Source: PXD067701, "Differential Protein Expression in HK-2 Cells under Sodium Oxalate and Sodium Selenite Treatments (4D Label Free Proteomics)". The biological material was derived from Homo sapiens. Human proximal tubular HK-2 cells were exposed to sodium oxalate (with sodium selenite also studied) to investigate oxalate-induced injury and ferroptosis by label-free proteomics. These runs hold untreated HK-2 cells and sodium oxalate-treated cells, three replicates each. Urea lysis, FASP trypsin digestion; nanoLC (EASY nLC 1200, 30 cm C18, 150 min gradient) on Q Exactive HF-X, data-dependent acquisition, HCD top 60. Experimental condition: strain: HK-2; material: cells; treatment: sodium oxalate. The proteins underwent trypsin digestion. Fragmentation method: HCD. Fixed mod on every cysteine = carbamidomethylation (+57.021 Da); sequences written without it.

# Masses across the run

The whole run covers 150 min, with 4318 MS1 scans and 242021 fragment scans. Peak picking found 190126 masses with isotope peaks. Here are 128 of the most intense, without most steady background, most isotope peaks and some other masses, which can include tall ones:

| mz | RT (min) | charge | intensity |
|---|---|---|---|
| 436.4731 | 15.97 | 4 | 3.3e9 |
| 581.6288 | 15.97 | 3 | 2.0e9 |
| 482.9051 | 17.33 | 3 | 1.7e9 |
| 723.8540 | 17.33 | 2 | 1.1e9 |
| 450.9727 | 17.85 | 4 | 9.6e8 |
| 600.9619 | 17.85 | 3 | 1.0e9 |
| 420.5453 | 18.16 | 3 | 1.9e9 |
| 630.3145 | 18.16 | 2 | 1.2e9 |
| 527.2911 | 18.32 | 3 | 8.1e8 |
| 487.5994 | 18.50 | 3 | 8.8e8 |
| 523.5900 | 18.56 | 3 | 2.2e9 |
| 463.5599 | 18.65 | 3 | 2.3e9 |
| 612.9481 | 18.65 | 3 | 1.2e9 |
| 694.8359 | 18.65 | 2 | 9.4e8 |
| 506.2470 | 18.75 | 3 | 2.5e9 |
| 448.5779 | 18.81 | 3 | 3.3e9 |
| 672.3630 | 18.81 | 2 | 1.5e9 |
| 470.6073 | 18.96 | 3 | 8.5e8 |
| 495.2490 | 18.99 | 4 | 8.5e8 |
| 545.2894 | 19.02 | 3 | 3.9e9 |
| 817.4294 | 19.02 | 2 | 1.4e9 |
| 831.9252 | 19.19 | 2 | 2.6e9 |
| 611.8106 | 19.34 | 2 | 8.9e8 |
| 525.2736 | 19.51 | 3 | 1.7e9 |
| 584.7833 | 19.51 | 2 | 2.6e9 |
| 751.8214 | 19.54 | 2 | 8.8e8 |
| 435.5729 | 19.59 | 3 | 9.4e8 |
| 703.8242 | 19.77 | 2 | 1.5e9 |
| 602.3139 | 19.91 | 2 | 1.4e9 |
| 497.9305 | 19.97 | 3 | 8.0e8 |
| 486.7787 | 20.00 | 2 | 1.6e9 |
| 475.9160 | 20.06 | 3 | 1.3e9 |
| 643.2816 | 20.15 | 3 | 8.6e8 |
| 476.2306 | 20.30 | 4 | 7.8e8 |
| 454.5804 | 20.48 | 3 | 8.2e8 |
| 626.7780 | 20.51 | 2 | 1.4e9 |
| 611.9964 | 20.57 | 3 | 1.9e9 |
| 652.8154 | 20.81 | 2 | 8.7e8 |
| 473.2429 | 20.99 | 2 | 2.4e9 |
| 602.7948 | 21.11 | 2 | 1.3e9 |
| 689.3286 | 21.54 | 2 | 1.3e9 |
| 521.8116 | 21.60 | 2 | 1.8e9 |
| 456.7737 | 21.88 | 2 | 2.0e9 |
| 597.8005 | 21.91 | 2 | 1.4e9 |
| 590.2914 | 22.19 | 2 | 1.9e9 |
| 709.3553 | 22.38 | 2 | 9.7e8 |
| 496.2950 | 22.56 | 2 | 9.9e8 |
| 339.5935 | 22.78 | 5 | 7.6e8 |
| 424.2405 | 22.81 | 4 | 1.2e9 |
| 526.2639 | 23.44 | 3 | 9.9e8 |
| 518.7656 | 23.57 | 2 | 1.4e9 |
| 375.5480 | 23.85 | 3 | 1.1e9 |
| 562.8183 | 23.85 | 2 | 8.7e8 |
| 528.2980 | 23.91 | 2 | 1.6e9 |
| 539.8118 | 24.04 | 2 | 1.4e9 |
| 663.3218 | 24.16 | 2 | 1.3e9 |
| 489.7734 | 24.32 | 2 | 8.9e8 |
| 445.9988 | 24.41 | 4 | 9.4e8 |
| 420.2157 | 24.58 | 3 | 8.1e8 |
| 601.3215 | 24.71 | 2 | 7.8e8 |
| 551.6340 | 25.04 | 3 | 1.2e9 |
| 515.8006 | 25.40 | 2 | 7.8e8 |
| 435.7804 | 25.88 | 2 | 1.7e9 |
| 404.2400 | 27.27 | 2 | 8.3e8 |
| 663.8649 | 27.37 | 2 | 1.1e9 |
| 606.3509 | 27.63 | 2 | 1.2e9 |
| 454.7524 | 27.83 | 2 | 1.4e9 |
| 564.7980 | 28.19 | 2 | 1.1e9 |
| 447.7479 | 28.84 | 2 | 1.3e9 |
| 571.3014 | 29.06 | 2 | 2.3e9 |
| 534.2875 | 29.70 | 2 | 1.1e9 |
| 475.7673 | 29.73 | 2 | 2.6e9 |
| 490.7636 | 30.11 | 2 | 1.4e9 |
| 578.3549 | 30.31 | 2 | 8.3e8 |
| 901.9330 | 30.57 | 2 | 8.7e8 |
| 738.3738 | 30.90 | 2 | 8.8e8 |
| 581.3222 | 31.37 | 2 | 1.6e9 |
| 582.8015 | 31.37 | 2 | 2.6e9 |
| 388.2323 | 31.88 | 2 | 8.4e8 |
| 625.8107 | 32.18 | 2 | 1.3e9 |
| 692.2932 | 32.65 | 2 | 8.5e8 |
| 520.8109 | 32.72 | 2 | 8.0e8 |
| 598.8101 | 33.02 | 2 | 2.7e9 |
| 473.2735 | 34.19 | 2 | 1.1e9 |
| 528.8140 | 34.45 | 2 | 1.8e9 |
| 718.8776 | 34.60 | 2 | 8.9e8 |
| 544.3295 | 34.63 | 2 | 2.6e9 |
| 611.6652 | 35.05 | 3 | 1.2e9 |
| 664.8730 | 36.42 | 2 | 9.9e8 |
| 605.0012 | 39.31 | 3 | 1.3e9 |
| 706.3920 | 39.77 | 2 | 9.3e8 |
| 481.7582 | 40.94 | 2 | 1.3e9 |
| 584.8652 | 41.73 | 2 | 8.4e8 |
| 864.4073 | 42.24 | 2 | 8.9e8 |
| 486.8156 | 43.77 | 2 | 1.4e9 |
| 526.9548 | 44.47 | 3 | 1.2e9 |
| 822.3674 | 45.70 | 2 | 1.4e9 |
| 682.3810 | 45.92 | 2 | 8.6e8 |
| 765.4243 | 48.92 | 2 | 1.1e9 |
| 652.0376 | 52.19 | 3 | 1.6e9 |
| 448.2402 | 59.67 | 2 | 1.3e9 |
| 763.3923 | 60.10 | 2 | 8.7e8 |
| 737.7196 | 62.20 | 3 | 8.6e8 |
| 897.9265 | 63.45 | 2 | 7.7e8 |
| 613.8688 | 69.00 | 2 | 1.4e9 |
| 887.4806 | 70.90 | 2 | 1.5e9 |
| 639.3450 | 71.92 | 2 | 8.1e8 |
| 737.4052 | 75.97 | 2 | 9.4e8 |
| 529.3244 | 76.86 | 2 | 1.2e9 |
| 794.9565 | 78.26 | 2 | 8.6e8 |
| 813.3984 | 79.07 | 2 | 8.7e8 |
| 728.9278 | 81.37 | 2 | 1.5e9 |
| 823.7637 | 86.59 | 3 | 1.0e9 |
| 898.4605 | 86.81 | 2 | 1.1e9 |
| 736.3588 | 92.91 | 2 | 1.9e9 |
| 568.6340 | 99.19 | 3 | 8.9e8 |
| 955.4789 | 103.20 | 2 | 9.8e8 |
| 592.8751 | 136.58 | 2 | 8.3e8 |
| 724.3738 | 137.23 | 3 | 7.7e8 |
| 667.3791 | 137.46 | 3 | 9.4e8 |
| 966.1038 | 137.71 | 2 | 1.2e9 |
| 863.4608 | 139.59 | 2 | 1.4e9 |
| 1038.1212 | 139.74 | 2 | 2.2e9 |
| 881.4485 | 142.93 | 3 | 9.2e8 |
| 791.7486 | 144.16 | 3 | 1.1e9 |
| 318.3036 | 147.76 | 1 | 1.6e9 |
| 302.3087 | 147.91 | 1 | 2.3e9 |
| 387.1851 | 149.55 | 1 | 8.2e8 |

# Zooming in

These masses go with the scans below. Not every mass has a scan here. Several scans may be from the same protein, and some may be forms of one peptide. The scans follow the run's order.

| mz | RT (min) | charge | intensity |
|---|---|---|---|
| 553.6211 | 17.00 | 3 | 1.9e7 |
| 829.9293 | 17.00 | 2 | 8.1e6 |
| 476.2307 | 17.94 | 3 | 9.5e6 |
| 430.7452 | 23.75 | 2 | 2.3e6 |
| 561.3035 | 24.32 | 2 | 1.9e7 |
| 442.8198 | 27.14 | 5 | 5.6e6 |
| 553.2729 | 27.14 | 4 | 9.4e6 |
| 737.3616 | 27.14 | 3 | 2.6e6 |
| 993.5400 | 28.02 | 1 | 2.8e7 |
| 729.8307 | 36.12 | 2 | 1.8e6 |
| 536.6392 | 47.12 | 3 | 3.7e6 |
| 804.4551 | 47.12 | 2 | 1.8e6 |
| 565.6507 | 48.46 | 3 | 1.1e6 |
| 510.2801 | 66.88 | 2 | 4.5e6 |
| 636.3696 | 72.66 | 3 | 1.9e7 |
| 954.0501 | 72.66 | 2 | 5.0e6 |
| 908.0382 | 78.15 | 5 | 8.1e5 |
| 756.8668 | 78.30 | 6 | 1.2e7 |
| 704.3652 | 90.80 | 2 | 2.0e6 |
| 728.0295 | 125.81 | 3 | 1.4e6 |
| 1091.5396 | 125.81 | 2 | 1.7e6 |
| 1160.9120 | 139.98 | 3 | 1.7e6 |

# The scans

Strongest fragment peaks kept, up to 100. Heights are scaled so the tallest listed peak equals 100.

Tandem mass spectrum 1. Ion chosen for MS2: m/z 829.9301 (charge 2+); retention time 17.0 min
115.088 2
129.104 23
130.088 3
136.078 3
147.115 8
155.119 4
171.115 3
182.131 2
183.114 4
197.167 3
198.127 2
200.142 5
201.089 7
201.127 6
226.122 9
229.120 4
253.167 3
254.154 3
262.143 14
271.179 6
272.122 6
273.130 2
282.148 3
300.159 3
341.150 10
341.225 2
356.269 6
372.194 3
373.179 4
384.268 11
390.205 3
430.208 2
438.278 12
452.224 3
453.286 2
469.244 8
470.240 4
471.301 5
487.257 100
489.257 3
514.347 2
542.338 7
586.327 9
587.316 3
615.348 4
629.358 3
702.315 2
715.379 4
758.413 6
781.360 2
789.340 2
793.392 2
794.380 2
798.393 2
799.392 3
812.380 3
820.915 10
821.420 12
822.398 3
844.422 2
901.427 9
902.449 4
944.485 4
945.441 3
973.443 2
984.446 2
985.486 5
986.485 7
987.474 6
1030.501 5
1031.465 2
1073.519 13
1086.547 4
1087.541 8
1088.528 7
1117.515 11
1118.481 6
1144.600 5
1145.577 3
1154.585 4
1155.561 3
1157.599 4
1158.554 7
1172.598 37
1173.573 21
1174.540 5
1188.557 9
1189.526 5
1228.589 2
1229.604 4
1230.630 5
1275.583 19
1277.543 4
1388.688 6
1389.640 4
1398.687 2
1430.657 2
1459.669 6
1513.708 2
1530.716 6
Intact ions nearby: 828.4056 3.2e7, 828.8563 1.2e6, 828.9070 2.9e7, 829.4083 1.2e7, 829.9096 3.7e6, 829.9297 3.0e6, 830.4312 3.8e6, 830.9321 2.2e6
Leading candidate: KAALSASEGEEVPQDK 0.99
Protein: Apoptosis-inducing factor 1, mitochondrial (AIFM1, O95831)
Fragment annotation: 129.104: y1-H2O+, 130.088: y1-NH3+, 147.115: y1+, 182.131: b2-H2O+, 183.114: b2-NH3+, 198.127: int PQ-CO, 200.142: b2+, 201.127: int LS, 226.122: int PQ, 229.120: int EV, 253.167: b3-H2O+, 254.154: b3-NH3+, 262.143: y2+, 271.179: b3+, 341.150: int PQD, 356.269: a4+, 372.194: y3-H2O+, 373.179: y3-NH3+, 384.268: b4+, 390.205: y3+, 453.286: b5-H2O+, 469.244: y4-H2O+, 470.240: y4-NH3+, 471.301: b5+, 487.257: y4+, 542.338: b6+, 586.327: y5+, 629.358: b7+, 715.379: y6+, 758.413: b8+, 798.393: b9-NH3+, 799.392: b9-NH3+ isotope, 820.915: parent-H2O++, 821.420: parent-NH3++, 844.422: y7+, 901.427: y8+, 944.485: b10+, 1030.501: y9+, 1073.519: b11+, 1117.515: y10+, 1144.600: a12+, 1154.585: b12-H2O+, 1155.561: b12-NH3+, 1172.598: b12+, 1188.557: y11+, 1275.583: y12+, 1388.688: y13+, 1513.708: y15-NH3+, 1530.716: y15+

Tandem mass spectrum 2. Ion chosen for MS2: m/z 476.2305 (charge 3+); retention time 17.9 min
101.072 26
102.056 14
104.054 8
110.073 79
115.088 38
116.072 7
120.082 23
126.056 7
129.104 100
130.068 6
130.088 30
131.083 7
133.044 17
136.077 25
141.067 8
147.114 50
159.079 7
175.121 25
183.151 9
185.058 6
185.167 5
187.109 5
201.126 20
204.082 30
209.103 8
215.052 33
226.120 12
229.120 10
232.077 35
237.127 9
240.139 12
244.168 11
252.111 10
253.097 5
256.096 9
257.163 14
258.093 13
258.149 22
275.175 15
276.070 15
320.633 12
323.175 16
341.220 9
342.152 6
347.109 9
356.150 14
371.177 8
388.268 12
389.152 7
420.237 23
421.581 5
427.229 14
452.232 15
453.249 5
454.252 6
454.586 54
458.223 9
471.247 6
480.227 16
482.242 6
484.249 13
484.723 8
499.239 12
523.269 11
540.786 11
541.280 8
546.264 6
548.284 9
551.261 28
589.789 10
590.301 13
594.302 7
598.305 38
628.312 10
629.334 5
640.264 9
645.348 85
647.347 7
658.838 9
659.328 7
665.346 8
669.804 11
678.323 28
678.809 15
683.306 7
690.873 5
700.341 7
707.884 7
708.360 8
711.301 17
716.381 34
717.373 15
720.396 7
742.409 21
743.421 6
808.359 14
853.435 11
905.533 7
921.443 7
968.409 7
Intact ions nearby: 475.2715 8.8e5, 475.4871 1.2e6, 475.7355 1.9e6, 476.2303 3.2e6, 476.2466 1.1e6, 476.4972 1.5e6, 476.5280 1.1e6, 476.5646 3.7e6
Leading candidate: ACDLNHAPCIQK 0.99
Protein: Endoplasmic reticulum aminopeptidase 2 (ERAP2, Q6P179)
Fragment annotation: 101.072: Imm-Q, 110.073: Imm-H, 129.104: y1-H2O+, 130.088: y1-NH3+, 133.044: Imm-C(cam), 147.114: y1+, 204.082: a2+, 232.077: b2+, 257.163: y2-H2O+, 258.149: y2-NH3+, 275.175: y2+, 323.175: y5++, 347.109: b3+, 356.150: b6++, 371.177: int PCI, 389.152: int CDL, 427.229: y7++, 480.227: int DLNH, 484.249: y8++, 499.239: int PCIQ, 540.786: y9++, 548.284: y4+, 589.789: y10-NH3++, 598.305: y10++, 628.312: y5-NH3+, 645.348: y5+, 669.804: y11-NH3++, 678.323: y11++, 711.301: b6+, 716.381: y6+, 853.435: y7+

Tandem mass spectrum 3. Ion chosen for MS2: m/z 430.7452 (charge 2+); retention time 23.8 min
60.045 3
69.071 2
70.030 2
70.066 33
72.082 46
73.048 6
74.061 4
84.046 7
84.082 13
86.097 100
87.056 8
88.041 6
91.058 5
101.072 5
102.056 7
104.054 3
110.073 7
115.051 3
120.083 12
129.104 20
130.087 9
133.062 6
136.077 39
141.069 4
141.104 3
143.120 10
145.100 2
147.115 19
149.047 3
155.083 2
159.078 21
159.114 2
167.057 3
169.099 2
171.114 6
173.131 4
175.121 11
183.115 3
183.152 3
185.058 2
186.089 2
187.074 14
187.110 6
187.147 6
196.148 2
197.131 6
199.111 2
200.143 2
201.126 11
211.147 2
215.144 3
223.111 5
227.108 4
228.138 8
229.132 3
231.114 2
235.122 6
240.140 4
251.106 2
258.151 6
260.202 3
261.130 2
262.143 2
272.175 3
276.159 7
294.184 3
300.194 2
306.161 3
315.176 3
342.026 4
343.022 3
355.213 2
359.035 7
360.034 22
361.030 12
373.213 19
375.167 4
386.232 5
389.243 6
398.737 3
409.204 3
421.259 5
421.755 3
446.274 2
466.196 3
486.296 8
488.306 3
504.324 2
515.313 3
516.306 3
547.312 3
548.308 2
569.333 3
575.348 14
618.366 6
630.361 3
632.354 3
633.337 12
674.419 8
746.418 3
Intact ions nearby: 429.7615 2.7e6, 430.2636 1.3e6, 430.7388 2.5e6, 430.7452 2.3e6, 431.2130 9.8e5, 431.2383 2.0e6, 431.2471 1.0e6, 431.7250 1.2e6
Leading candidate: DAVSVLEK 0.90
Protein: Cytoplasmic dynein 1 light intermediate chain 2 (DYNC1LI2, O43237)
Fragment annotation: 60.045: Imm-S, 72.082: Imm-V, 84.046: Imm-E-H2O, 84.082: Imm-K-NH3, 86.097: Imm-L/I, 88.041: a1+, 102.056: Imm-E, 129.104: y1-H2O+, 130.087: y1-NH3+, 147.115: y1+, 159.078: a2+, 187.074: b2+, 258.151: a3+, 276.159: y2+, 300.194: int SVL, 389.243: y3+, 575.348: y5+, 674.419: y6+

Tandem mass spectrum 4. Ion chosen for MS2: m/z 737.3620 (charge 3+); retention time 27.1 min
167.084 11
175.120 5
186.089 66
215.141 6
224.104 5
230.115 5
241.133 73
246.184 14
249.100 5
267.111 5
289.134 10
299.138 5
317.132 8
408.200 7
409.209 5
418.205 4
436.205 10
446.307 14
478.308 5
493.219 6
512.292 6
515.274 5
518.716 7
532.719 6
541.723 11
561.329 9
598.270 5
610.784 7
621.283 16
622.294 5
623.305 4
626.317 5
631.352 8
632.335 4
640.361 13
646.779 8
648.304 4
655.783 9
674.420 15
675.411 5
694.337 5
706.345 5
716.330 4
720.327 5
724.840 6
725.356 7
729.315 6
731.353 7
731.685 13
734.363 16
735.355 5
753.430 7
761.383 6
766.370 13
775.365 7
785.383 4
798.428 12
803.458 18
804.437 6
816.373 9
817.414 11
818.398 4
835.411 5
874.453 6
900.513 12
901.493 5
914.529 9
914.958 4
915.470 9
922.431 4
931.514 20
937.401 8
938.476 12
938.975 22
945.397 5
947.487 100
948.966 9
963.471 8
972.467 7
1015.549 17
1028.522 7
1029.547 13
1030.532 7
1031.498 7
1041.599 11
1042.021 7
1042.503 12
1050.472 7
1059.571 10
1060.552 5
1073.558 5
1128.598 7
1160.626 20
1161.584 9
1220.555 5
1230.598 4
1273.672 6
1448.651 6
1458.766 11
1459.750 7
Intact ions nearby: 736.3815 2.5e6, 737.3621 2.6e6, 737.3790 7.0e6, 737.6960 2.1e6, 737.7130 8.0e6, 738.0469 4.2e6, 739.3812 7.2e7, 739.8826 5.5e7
Leading candidate: EHDYRDEHLDFIQSHLR 0.99
Protein: Cytoplasmic dynein 1 light intermediate chain 2 (DYNC1LI2, O43237)
Fragment annotation: 175.120: y1+, 249.100: b2-H2O+, 267.111: b2+, 512.292: y4+, 532.719: b8-H2O++, 541.723: b8++, 598.270: b9++, 640.361: y5+, 646.779: b10-H2O++, 655.783: b10++, 729.315: b11++, 731.353: parent-H2O+++, 731.685: parent-NH3+++, 753.430: y6+, 900.513: y7+, 914.958: y14++, 963.471: y15-H2O++, 972.467: y15++, 1015.549: y8+, 1128.598: y9+
Probable co-eluting peptide: GAGM(+15.99)PGQHGQITQQELDTVVK, 3+, precursor 737.38. Ions: 186.089: b3+, 246.184: y2+, 561.329: y5+, 803.458: y7+, 931.514: y8+, 937.401: b10+, 1059.571: y9+, 1160.626: y10+

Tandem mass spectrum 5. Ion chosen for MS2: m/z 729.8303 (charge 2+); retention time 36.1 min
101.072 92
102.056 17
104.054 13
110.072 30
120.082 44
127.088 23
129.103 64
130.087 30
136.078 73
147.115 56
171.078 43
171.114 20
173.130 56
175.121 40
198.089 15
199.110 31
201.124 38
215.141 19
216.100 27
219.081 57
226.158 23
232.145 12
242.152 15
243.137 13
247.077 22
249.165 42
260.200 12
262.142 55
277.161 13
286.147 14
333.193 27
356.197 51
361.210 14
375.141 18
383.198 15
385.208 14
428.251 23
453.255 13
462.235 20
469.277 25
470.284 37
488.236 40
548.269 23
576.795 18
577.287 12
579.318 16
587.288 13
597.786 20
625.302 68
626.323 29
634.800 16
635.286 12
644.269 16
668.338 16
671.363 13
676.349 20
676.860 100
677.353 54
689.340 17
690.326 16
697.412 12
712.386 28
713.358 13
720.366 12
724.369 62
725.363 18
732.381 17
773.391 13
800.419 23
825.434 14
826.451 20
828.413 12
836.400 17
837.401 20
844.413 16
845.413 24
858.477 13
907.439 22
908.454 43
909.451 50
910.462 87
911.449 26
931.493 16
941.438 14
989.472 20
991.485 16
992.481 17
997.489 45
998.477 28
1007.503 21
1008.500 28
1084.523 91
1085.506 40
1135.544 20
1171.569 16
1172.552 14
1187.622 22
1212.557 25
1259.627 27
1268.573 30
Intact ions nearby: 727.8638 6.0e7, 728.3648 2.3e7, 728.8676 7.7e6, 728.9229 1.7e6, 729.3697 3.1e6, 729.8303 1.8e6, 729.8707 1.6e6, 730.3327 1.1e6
Leading candidate: DMQSSWVYETGR 0.99
Protein: Zinc finger CCCH domain-containing protein 14 (ZC3H14, Q6PJT7)
Fragment annotation: 101.072: Imm-Q, 102.056: Imm-E, 104.054: Imm-M, 136.078: Imm-Y, 175.121: y1+, 219.081: a2+, 232.145: y2+, 247.077: b2+, 333.193: y3+, 375.141: b3+, 462.235: y4+, 597.786: y10-H2O++, 625.302: y5+, 724.369: y6+, 910.462: y7+, 997.489: y8+, 1084.523: y9+, 1212.557: y10+

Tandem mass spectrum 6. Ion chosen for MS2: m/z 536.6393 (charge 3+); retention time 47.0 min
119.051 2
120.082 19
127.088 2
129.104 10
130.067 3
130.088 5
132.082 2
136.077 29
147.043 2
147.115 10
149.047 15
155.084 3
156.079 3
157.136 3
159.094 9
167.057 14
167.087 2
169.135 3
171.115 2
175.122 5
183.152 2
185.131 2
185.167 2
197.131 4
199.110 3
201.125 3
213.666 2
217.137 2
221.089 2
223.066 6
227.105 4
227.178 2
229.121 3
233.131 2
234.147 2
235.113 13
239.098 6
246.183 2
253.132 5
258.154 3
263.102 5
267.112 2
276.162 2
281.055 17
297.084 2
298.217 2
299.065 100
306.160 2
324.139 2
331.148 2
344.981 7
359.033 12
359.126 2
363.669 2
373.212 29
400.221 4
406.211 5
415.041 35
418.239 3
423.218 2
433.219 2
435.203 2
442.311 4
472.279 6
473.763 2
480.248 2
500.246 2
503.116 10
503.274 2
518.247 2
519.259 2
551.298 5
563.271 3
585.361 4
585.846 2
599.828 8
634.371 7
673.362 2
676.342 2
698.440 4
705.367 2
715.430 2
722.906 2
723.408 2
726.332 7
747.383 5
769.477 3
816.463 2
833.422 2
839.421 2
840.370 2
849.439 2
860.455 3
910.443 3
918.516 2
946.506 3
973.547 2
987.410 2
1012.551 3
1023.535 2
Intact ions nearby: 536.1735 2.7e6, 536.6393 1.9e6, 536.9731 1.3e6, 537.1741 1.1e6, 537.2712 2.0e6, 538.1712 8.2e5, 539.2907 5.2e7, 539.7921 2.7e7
Leading candidate: YPAHEQIALLVPEK 0.99
Protein: Endoplasmic reticulum aminopeptidase 2 (ERAP2, Q6P179)
Fragment annotation: 129.104: y1-H2O+, 130.067: y2-NH3++, 130.088: y1-NH3+, 136.077: Imm-Y, 147.115: y1+, 233.131: a2+, 235.113: b4++, 298.217: int IAL, 306.160: int PAH, 363.669: b6++, 373.212: y3+, 435.203: int PAHE, 472.279: y4+, 585.361: y5+, 676.342: int PAHEQI, 698.440: y6+, 722.906: y13++, 723.408: y13++ isotope, 726.332: b6+, 769.477: y7+, 839.421: b7+, 910.443: b8+, 1023.535: b9+

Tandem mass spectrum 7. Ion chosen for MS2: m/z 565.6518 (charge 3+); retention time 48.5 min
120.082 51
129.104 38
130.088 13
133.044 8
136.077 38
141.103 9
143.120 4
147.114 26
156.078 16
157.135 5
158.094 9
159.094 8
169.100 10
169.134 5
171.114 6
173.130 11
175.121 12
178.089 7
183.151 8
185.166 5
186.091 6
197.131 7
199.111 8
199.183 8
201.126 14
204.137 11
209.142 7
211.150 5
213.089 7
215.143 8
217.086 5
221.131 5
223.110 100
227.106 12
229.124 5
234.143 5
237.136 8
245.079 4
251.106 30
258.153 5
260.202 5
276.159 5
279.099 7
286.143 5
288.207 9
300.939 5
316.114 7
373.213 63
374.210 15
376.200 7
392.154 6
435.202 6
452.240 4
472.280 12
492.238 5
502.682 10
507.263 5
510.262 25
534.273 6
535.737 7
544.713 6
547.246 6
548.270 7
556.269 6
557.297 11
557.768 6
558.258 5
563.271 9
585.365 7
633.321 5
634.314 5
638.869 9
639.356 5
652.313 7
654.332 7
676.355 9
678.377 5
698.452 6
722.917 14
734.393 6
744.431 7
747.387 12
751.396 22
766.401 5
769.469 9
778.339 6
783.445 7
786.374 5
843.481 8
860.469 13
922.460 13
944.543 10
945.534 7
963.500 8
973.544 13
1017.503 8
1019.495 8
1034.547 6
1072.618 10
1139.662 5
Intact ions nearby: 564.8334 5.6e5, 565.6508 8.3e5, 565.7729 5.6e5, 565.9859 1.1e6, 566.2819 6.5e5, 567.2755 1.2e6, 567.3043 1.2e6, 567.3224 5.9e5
Against scan 6, this peptide measures about 87.04 Da heavier. Recurring here: that scan's y1+, y3+, y4+, y5+, y6+, y7+ and y13++.
Leading candidate: SYPAHEQIALLVPEK 0.99
Protein: Endoplasmic reticulum aminopeptidase 2 (ERAP2, Q6P179)
Fragment annotation: 129.104: y1-H2O+, 130.088: y1-NH3+, 136.077: Imm-Y, 147.114: y1+, 223.110: a2+, 251.106: b2+, 276.159: y2+, 373.213: y3+, 435.202: int PAHE, 472.280: y4+, 585.365: y5+, 638.869: y11++, 698.452: y6+, 722.917: y13++, 766.401: b14-NH3++, 769.469: y7+, 1139.662: y10+

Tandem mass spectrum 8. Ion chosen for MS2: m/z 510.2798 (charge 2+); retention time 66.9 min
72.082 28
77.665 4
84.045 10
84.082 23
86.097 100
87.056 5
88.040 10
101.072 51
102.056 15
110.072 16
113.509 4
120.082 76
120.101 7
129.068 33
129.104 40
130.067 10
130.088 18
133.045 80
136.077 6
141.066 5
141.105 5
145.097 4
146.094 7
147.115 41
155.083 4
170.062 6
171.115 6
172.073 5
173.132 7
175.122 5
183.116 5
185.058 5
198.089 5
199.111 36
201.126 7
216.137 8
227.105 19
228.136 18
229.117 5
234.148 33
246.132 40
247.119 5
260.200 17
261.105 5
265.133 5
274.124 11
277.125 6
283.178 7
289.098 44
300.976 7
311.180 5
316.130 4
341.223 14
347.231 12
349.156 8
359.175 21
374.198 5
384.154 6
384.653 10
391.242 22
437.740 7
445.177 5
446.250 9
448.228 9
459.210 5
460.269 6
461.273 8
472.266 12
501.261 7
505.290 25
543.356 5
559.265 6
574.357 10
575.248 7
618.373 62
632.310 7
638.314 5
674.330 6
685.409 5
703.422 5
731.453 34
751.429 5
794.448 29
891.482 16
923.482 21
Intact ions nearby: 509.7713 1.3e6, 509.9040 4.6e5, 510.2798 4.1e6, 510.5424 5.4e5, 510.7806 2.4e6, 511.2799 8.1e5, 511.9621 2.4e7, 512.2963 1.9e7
Leading candidate: GACILNMLK 0.99
Protein: Endoplasmic reticulum aminopeptidase 2 (ERAP2, Q6P179)
Fragment annotation: 84.082: Imm-K-NH3, 86.097: Imm-L/I, 87.056: Imm-N, 101.072: a2+, 129.068: b2+, 129.104: y1-H2O+, 130.088: y1-NH3+, 133.045: Imm-C(cam), 147.115: y1+, 260.200: y2+, 261.105: a3+, 289.098: b3+, 341.223: int ILN, 391.242: y3+, 437.740: y7-NH3++, 446.250: y7++, 472.266: int ILNM, 505.290: y4+, 618.373: y5+, 731.453: y6+, 891.482: y7+

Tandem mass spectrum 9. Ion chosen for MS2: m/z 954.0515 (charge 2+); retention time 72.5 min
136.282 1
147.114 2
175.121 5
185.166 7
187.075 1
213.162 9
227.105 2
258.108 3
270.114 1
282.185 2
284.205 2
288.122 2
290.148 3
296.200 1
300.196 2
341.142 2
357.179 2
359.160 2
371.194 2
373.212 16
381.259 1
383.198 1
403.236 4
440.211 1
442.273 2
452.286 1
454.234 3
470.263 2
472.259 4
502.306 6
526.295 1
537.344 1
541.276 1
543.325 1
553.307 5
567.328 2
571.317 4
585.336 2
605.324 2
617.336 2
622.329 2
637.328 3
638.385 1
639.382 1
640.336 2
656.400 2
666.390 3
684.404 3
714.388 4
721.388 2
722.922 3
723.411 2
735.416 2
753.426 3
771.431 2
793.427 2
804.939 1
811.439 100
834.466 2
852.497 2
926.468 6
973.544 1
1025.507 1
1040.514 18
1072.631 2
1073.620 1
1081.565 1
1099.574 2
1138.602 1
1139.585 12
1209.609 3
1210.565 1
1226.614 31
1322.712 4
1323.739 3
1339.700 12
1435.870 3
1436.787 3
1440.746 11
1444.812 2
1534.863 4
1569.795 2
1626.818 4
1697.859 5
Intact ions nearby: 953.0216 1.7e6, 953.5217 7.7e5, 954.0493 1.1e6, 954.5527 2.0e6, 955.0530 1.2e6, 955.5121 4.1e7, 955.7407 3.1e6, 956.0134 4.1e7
Against scan 7, the neutral mass is about 212.15 Da heavier. Recurring here: scan 7's y1+, y3+ and y13++.
Leading candidate: VLSYPAHEQIALLVPEK 0.99
Protein: Endoplasmic reticulum aminopeptidase 2 (ERAP2, Q6P179)
Fragment annotation: 147.114: y1+, 185.166: a2+, 213.162: b2+, 282.185: b3-H2O+, 300.196: b3+, 373.212: y3+, 605.324: b11++, 722.922: y13++, 1025.507: b9+, 1138.602: b10+, 1322.712: b12+, 1444.812: y13+, 1534.863: b14+

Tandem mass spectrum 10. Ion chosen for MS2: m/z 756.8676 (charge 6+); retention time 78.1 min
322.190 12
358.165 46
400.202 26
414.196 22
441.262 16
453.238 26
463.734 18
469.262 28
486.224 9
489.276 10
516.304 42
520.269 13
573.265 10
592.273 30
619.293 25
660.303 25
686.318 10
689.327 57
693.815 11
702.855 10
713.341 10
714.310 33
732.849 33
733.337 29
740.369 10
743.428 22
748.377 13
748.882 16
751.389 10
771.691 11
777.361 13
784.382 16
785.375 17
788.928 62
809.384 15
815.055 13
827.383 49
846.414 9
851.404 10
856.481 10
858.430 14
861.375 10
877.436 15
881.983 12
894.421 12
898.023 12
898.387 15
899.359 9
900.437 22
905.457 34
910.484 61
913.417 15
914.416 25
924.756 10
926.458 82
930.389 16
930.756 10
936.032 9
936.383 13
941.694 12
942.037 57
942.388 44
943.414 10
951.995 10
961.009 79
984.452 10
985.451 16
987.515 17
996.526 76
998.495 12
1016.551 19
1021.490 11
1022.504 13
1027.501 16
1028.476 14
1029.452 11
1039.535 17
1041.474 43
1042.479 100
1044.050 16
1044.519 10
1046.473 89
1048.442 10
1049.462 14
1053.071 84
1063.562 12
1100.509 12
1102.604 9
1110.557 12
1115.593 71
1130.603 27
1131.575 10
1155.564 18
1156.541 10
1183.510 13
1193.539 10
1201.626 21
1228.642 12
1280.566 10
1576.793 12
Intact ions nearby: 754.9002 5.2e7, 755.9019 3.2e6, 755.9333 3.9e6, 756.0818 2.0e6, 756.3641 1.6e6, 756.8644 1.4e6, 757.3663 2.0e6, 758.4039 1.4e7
Leading candidate: QWDADKFEHIQTLEGHHQEIWCLAVSPSGDYVVSSSHDK 0.90
Protein: WD repeat-containing protein 3 (WDR3, Q9UNX4)
Fragment annotation: 486.224: y4+, 573.265: y5+, 660.303: y6+, 689.327: y13++, 777.361: b19+++, 809.384: y16-NH3++, 815.055: b20+++, 858.430: y8+, 913.417: y24+++, 1021.490: y9+, 1028.476: b17-NH3++, 1156.541: b19-H2O++, 1193.539: y11+, 1280.566: y12+

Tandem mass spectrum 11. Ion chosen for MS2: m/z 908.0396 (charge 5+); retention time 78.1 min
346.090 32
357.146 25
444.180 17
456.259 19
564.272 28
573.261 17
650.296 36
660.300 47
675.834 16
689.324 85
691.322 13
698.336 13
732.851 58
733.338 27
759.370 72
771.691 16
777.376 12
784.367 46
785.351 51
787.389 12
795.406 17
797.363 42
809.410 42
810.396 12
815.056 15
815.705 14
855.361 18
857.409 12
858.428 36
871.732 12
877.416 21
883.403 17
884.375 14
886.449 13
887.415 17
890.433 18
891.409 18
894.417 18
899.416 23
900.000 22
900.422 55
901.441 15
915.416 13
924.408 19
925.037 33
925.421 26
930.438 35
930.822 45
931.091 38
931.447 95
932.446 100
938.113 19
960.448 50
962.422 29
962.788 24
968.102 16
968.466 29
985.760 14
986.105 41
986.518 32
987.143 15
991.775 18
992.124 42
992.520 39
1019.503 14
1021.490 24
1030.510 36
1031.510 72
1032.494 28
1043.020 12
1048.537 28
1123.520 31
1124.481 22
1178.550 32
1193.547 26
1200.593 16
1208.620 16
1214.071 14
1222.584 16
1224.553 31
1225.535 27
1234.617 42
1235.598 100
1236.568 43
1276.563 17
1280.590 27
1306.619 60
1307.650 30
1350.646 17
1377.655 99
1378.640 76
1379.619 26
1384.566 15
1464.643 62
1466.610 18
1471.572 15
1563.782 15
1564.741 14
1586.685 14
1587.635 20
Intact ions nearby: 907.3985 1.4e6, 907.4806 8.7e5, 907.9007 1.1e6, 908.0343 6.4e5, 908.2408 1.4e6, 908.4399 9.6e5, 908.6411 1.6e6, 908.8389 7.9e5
The same neutral mass as scan 10, at another charge and at about the same time. Shared peaks include scan 10's b20+++, y5+, y6+, y8+, y9+, y11+, y12+ and y13++.
Leading candidate: QWDADKFEHIQTLEGHHQEIWCLAVSPSGDYVVSSSHDK 0.90
Protein: WD repeat-containing protein 3 (WDR3, Q9UNX4)
Fragment annotation: 357.146: int PSGD, 573.261: y5+, 660.300: y6+, 689.324: y13++, 691.322: b11-NH3++, 732.851: y14++, 759.370: y7+, 777.376: b19+++, 815.056: b20+++, 858.428: y8+, 891.409: b7+, 930.438: b22+++, 932.446: y25+++, 968.102: b23+++, 968.466: b16++, 1021.490: y9+, 1193.547: y11+, 1280.590: y12+, 1306.619: b21-NH3++, 1307.650: y34+++, 1377.655: y13+, 1464.643: y14+

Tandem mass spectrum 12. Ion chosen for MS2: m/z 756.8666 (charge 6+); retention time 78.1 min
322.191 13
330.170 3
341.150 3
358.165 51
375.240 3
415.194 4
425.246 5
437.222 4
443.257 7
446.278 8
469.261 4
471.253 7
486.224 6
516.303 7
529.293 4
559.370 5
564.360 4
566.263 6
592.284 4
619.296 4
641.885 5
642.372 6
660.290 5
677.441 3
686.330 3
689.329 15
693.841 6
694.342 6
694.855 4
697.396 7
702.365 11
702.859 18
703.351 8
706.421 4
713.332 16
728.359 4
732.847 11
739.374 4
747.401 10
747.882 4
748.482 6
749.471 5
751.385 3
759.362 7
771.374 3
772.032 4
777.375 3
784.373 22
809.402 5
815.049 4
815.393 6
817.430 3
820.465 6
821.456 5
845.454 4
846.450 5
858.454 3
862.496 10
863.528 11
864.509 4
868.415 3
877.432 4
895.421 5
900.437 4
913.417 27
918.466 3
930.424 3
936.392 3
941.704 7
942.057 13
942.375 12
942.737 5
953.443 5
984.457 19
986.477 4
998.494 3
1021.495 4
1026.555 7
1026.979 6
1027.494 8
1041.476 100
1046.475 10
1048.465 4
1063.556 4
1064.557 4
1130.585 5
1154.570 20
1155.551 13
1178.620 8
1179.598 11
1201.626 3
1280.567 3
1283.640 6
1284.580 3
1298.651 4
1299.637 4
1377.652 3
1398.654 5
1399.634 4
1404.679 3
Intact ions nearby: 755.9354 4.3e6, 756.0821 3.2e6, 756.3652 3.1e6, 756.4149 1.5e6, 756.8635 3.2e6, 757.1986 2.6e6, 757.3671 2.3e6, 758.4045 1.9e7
Same neutral mass as scan 11, in a different charge state and at about the same time. Shared peaks include scan 11's b22+++, y6+, y7+, y9+, y12+, y13+, y13++ and y14++.
Leading candidate: QWDADKFEHIQTLEGHHQEIWCLAVSPSGDYVVSSSHDK 0.90
Protein: WD repeat-containing protein 3 (WDR3, Q9UNX4)
Fragment annotation: 486.224: y4+, 660.290: y6+, 689.329: y13++, 732.847: y14++, 759.362: y7+, 815.049: b20+++, 913.417: y24+++, 930.424: b22+++, 1021.495: y9+, 1280.567: y12+, 1377.652: y13+, 1398.654: b11+

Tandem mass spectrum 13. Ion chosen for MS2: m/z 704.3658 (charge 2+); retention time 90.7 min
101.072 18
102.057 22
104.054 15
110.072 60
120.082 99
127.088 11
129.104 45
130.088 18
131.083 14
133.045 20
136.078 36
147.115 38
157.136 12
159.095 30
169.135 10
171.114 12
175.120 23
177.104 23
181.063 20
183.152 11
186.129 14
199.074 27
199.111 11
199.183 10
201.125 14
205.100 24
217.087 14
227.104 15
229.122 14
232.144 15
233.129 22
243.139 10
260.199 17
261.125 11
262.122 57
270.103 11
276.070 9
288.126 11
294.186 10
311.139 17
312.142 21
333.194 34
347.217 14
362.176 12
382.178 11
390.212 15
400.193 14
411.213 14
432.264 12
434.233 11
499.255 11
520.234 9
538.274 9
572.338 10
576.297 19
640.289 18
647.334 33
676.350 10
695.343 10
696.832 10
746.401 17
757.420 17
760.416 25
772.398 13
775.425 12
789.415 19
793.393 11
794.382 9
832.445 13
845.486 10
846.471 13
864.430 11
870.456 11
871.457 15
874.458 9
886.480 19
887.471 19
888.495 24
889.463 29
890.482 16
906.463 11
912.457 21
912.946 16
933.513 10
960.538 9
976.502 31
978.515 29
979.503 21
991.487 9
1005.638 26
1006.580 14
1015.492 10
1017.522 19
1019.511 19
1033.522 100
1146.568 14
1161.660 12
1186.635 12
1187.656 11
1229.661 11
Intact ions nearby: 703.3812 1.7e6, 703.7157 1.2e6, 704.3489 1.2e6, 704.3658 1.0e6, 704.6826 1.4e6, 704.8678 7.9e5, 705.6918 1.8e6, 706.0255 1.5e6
Leading candidate: GGFLGSELACALGR 0.99
Protein: Apoptosis-inducing factor 1, mitochondrial (AIFM1, O95831)
Fragment annotation: 102.057: Imm-E, 120.082: Imm-F, 133.045: Imm-C(cam), 175.120: y1+, 232.144: y2+, 262.122: b3+, 576.297: y5+, 647.334: y6+, 695.343: parent-H2O++, 760.416: y7+, 871.457: y8-H2O+, 889.463: y8+, 976.502: y9+, 1015.492: y10-H2O+, 1033.522: y10+

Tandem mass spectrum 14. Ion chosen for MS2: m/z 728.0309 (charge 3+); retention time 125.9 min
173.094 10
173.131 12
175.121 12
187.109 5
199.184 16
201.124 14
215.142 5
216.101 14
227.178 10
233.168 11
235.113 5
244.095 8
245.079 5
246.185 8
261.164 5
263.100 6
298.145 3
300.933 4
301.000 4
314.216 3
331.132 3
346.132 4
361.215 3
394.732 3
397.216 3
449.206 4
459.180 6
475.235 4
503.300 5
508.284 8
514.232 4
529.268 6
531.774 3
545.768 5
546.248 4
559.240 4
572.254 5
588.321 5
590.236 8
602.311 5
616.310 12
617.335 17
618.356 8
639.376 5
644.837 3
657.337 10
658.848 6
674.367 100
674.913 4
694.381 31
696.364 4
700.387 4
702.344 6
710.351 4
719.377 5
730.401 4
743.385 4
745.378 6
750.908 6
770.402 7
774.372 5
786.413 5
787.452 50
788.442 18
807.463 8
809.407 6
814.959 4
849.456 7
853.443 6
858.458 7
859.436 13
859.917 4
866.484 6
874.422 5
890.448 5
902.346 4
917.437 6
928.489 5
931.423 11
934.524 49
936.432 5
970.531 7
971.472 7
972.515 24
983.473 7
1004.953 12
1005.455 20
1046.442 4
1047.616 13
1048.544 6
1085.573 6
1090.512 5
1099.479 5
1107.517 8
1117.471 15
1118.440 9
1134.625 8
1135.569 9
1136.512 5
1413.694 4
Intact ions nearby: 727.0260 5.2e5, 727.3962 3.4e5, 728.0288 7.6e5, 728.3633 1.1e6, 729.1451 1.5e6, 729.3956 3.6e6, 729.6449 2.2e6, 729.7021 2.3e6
Leading candidate: SQDQMTEDLSLFLGNNTIR 0.99
Protein: Zinc finger CCCH domain-containing protein 14 (ZC3H14, Q6PJT7)
Fragment annotation: 175.121: y1+, 216.101: b2+, 331.132: b3+, 346.132: int TED, 503.300: y4+, 590.236: b5+, 617.335: y5+, 657.337: y6-NH3+, 674.367: y6+, 787.452: y7+, 853.443: y15-H2O++, 934.524: y8+, 1047.616: y9+, 1117.471: b10-H2O+, 1118.440: b10-NH3+

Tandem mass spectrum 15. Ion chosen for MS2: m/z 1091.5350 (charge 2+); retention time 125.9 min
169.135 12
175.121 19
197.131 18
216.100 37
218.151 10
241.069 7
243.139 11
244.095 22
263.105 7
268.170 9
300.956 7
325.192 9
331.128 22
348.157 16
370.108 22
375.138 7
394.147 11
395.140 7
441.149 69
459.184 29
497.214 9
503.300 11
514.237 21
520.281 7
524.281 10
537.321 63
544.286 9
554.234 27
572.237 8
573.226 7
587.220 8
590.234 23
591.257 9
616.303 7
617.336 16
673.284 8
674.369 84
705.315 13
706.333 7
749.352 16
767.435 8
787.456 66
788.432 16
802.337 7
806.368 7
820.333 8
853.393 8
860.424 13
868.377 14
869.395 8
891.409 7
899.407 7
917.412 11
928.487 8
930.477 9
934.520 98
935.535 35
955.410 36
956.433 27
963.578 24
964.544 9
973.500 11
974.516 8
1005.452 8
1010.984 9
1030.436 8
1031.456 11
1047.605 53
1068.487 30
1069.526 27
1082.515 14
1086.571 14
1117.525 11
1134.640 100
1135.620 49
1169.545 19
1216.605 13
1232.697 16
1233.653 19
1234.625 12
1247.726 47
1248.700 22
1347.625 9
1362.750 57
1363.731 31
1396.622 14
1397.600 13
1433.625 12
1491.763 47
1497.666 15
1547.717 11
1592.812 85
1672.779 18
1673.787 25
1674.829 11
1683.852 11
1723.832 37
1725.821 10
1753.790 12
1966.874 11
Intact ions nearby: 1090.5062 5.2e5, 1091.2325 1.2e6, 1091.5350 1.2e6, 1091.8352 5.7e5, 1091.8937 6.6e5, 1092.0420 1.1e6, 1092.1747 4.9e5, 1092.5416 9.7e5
The same neutral mass as scan 14, in a different charge state and at about the same time. Shared peaks include scan 14's b5+, y1+, y4+, y5+, y6+, y7+, y8+ and y9+.
Leading candidate: SQDQMTEDLSLFLGNNTIR 0.90
Protein: Zinc finger CCCH domain-containing protein 14 (ZC3H14, Q6PJT7)
Fragment annotation: 175.121: y1+, 216.100: b2+, 331.128: b3+, 375.138: int DQM, 459.184: b4+, 503.300: y4+, 590.234: b5+, 617.336: y5+, 674.369: y6+, 787.456: y7+, 820.333: b7+, 934.520: y8+, 1030.436: b9-H2O+, 1047.605: y9+, 1134.640: y10+, 1247.726: y11+, 1362.750: y12+, 1547.717: b14-H2O+

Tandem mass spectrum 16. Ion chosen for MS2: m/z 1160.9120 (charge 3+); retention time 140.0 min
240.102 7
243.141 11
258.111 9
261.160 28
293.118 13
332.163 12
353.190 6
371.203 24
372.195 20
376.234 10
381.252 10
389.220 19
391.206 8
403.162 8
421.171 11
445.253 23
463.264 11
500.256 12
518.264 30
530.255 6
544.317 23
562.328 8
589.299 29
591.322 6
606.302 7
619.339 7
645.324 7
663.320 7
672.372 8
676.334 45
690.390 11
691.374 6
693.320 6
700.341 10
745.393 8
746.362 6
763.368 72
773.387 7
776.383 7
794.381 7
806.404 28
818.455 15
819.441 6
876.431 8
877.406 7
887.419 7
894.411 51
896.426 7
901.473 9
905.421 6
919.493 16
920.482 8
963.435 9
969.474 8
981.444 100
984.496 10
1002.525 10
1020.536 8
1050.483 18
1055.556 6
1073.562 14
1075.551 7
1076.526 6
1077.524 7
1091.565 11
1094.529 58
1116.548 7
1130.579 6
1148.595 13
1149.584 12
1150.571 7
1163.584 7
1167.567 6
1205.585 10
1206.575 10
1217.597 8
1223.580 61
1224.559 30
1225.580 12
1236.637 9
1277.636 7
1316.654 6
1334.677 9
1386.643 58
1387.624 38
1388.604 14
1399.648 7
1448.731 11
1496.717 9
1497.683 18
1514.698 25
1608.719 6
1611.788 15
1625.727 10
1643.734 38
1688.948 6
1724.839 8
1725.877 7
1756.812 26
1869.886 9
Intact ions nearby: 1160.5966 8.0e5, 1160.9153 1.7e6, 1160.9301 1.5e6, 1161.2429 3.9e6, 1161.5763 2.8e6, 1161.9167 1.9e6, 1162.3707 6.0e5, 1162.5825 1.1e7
Leading candidate: IVYSVGAQTTAGWNYLLEQYELSMSSAEQNK 0.99
Protein: Endoplasmic reticulum aminopeptidase 2 (ERAP2, Q6P179)
Fragment annotation: 240.102: int EQ-H2O, 258.111: int EQ, 261.160: y2+, 293.118: int YE, 372.195: y3-NH3+, 376.234: b3+, 389.220: y3+, 445.253: b4-H2O+, 463.264: b4+, 500.256: y4-H2O+, 518.264: y4+, 544.317: b5-H2O+, 562.328: b5+, 589.299: y5+, 619.339: b6+, 672.372: b7-H2O+, 676.334: y6+, 690.390: b7+, 763.368: y7+, 818.455: b8+, 894.411: y8+, 901.473: b9-H2O+, 919.493: b9+, 963.435: y9-H2O+, 981.444: y9+, 1002.525: b10-H2O+, 1020.536: b10+, 1073.562: b11-H2O+, 1076.526: y10-H2O+, 1077.524: y10-H2O+ isotope, 1091.565: b11+, 1094.529: y10+, 1130.579: b12-H2O+, 1148.595: b12+, 1223.580: y11+, 1316.654: b13-H2O+, 1334.677: b13+, 1386.643: y12+, 1387.624: y24-NH3++, 1448.731: b14+, 1497.683: y13-NH3+, 1514.698: y13+, 1611.788: b15+, 1625.727: y14-H2O+, 1643.734: y14+, 1724.839: b16+, 1756.812: y15+, 1869.886: y16+

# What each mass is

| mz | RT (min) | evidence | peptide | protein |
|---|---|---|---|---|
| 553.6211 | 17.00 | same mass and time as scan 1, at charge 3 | KAALSASEGEEVPQDK | AIFM1 |
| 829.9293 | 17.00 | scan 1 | KAALSASEGEEVPQDK | AIFM1 |
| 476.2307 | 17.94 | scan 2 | ACDLNHAPCIQK | ERAP2 |
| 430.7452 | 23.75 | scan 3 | DAVSVLEK | DYNC1LI2 |
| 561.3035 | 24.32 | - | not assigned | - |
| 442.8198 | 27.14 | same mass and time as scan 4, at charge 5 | EHDYRDEHLDFIQSHLR | DYNC1LI2 |
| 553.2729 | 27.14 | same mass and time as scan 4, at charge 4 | EHDYRDEHLDFIQSHLR | DYNC1LI2 |
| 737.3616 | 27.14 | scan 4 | EHDYRDEHLDFIQSHLR | DYNC1LI2 |
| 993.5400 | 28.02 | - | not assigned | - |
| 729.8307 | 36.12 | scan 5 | DMQSSWVYETGR | ZC3H14 |
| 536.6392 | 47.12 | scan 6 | YPAHEQIALLVPEK | ERAP2 |
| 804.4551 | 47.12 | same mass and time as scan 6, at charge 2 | YPAHEQIALLVPEK | ERAP2 |
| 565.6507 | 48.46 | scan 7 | SYPAHEQIALLVPEK | ERAP2 |
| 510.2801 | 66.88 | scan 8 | GACILNMLK | ERAP2 |
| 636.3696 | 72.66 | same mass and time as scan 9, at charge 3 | VLSYPAHEQIALLVPEK | ERAP2 |
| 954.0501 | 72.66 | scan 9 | VLSYPAHEQIALLVPEK | ERAP2 |
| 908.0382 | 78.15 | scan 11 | QWDADKFEHIQTLEGHHQEIWCLAVSPSGDYVVSSSHDK | WDR3 |
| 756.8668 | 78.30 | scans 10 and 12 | QWDADKFEHIQTLEGHHQEIWCLAVSPSGDYVVSSSHDK | WDR3 |
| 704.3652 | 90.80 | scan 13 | GGFLGSELACALGR | AIFM1 |
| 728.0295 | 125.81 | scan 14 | SQDQMTEDLSLFLGNNTIR | ZC3H14 |
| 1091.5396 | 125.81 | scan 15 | SQDQMTEDLSLFLGNNTIR | ZC3H14 |
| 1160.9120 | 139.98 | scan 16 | IVYSVGAQTTAGWNYLLEQYELSMSSAEQNK | ERAP2 |

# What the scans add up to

- Scans 1 and 13: 2 peptides of Apoptosis-inducing factor 1, mitochondrial (AIFM1, O95831). These scans cover residues 112-127 and 308-321 of its 613 residues.
- Scans 2, 6, 7, 8, 9 and 16: 6 peptides of Endoplasmic reticulum aminopeptidase 2 (ERAP2, Q6P179). These scans cover residues 139-155, 458-466, 758-769 and 793-823 of its 960 residues.
- Scans 3 and 4: 2 peptides of Cytoplasmic dynein 1 light intermediate chain 2 (DYNC1LI2, O43237). These scans cover residues 235-259 of its 492 residues.
- Scans 5, 14 and 15: 2 peptides of Zinc finger CCCH domain-containing protein 14 (ZC3H14, Q6PJT7). These scans cover residues 43-61 and 248-259 of its 736 residues.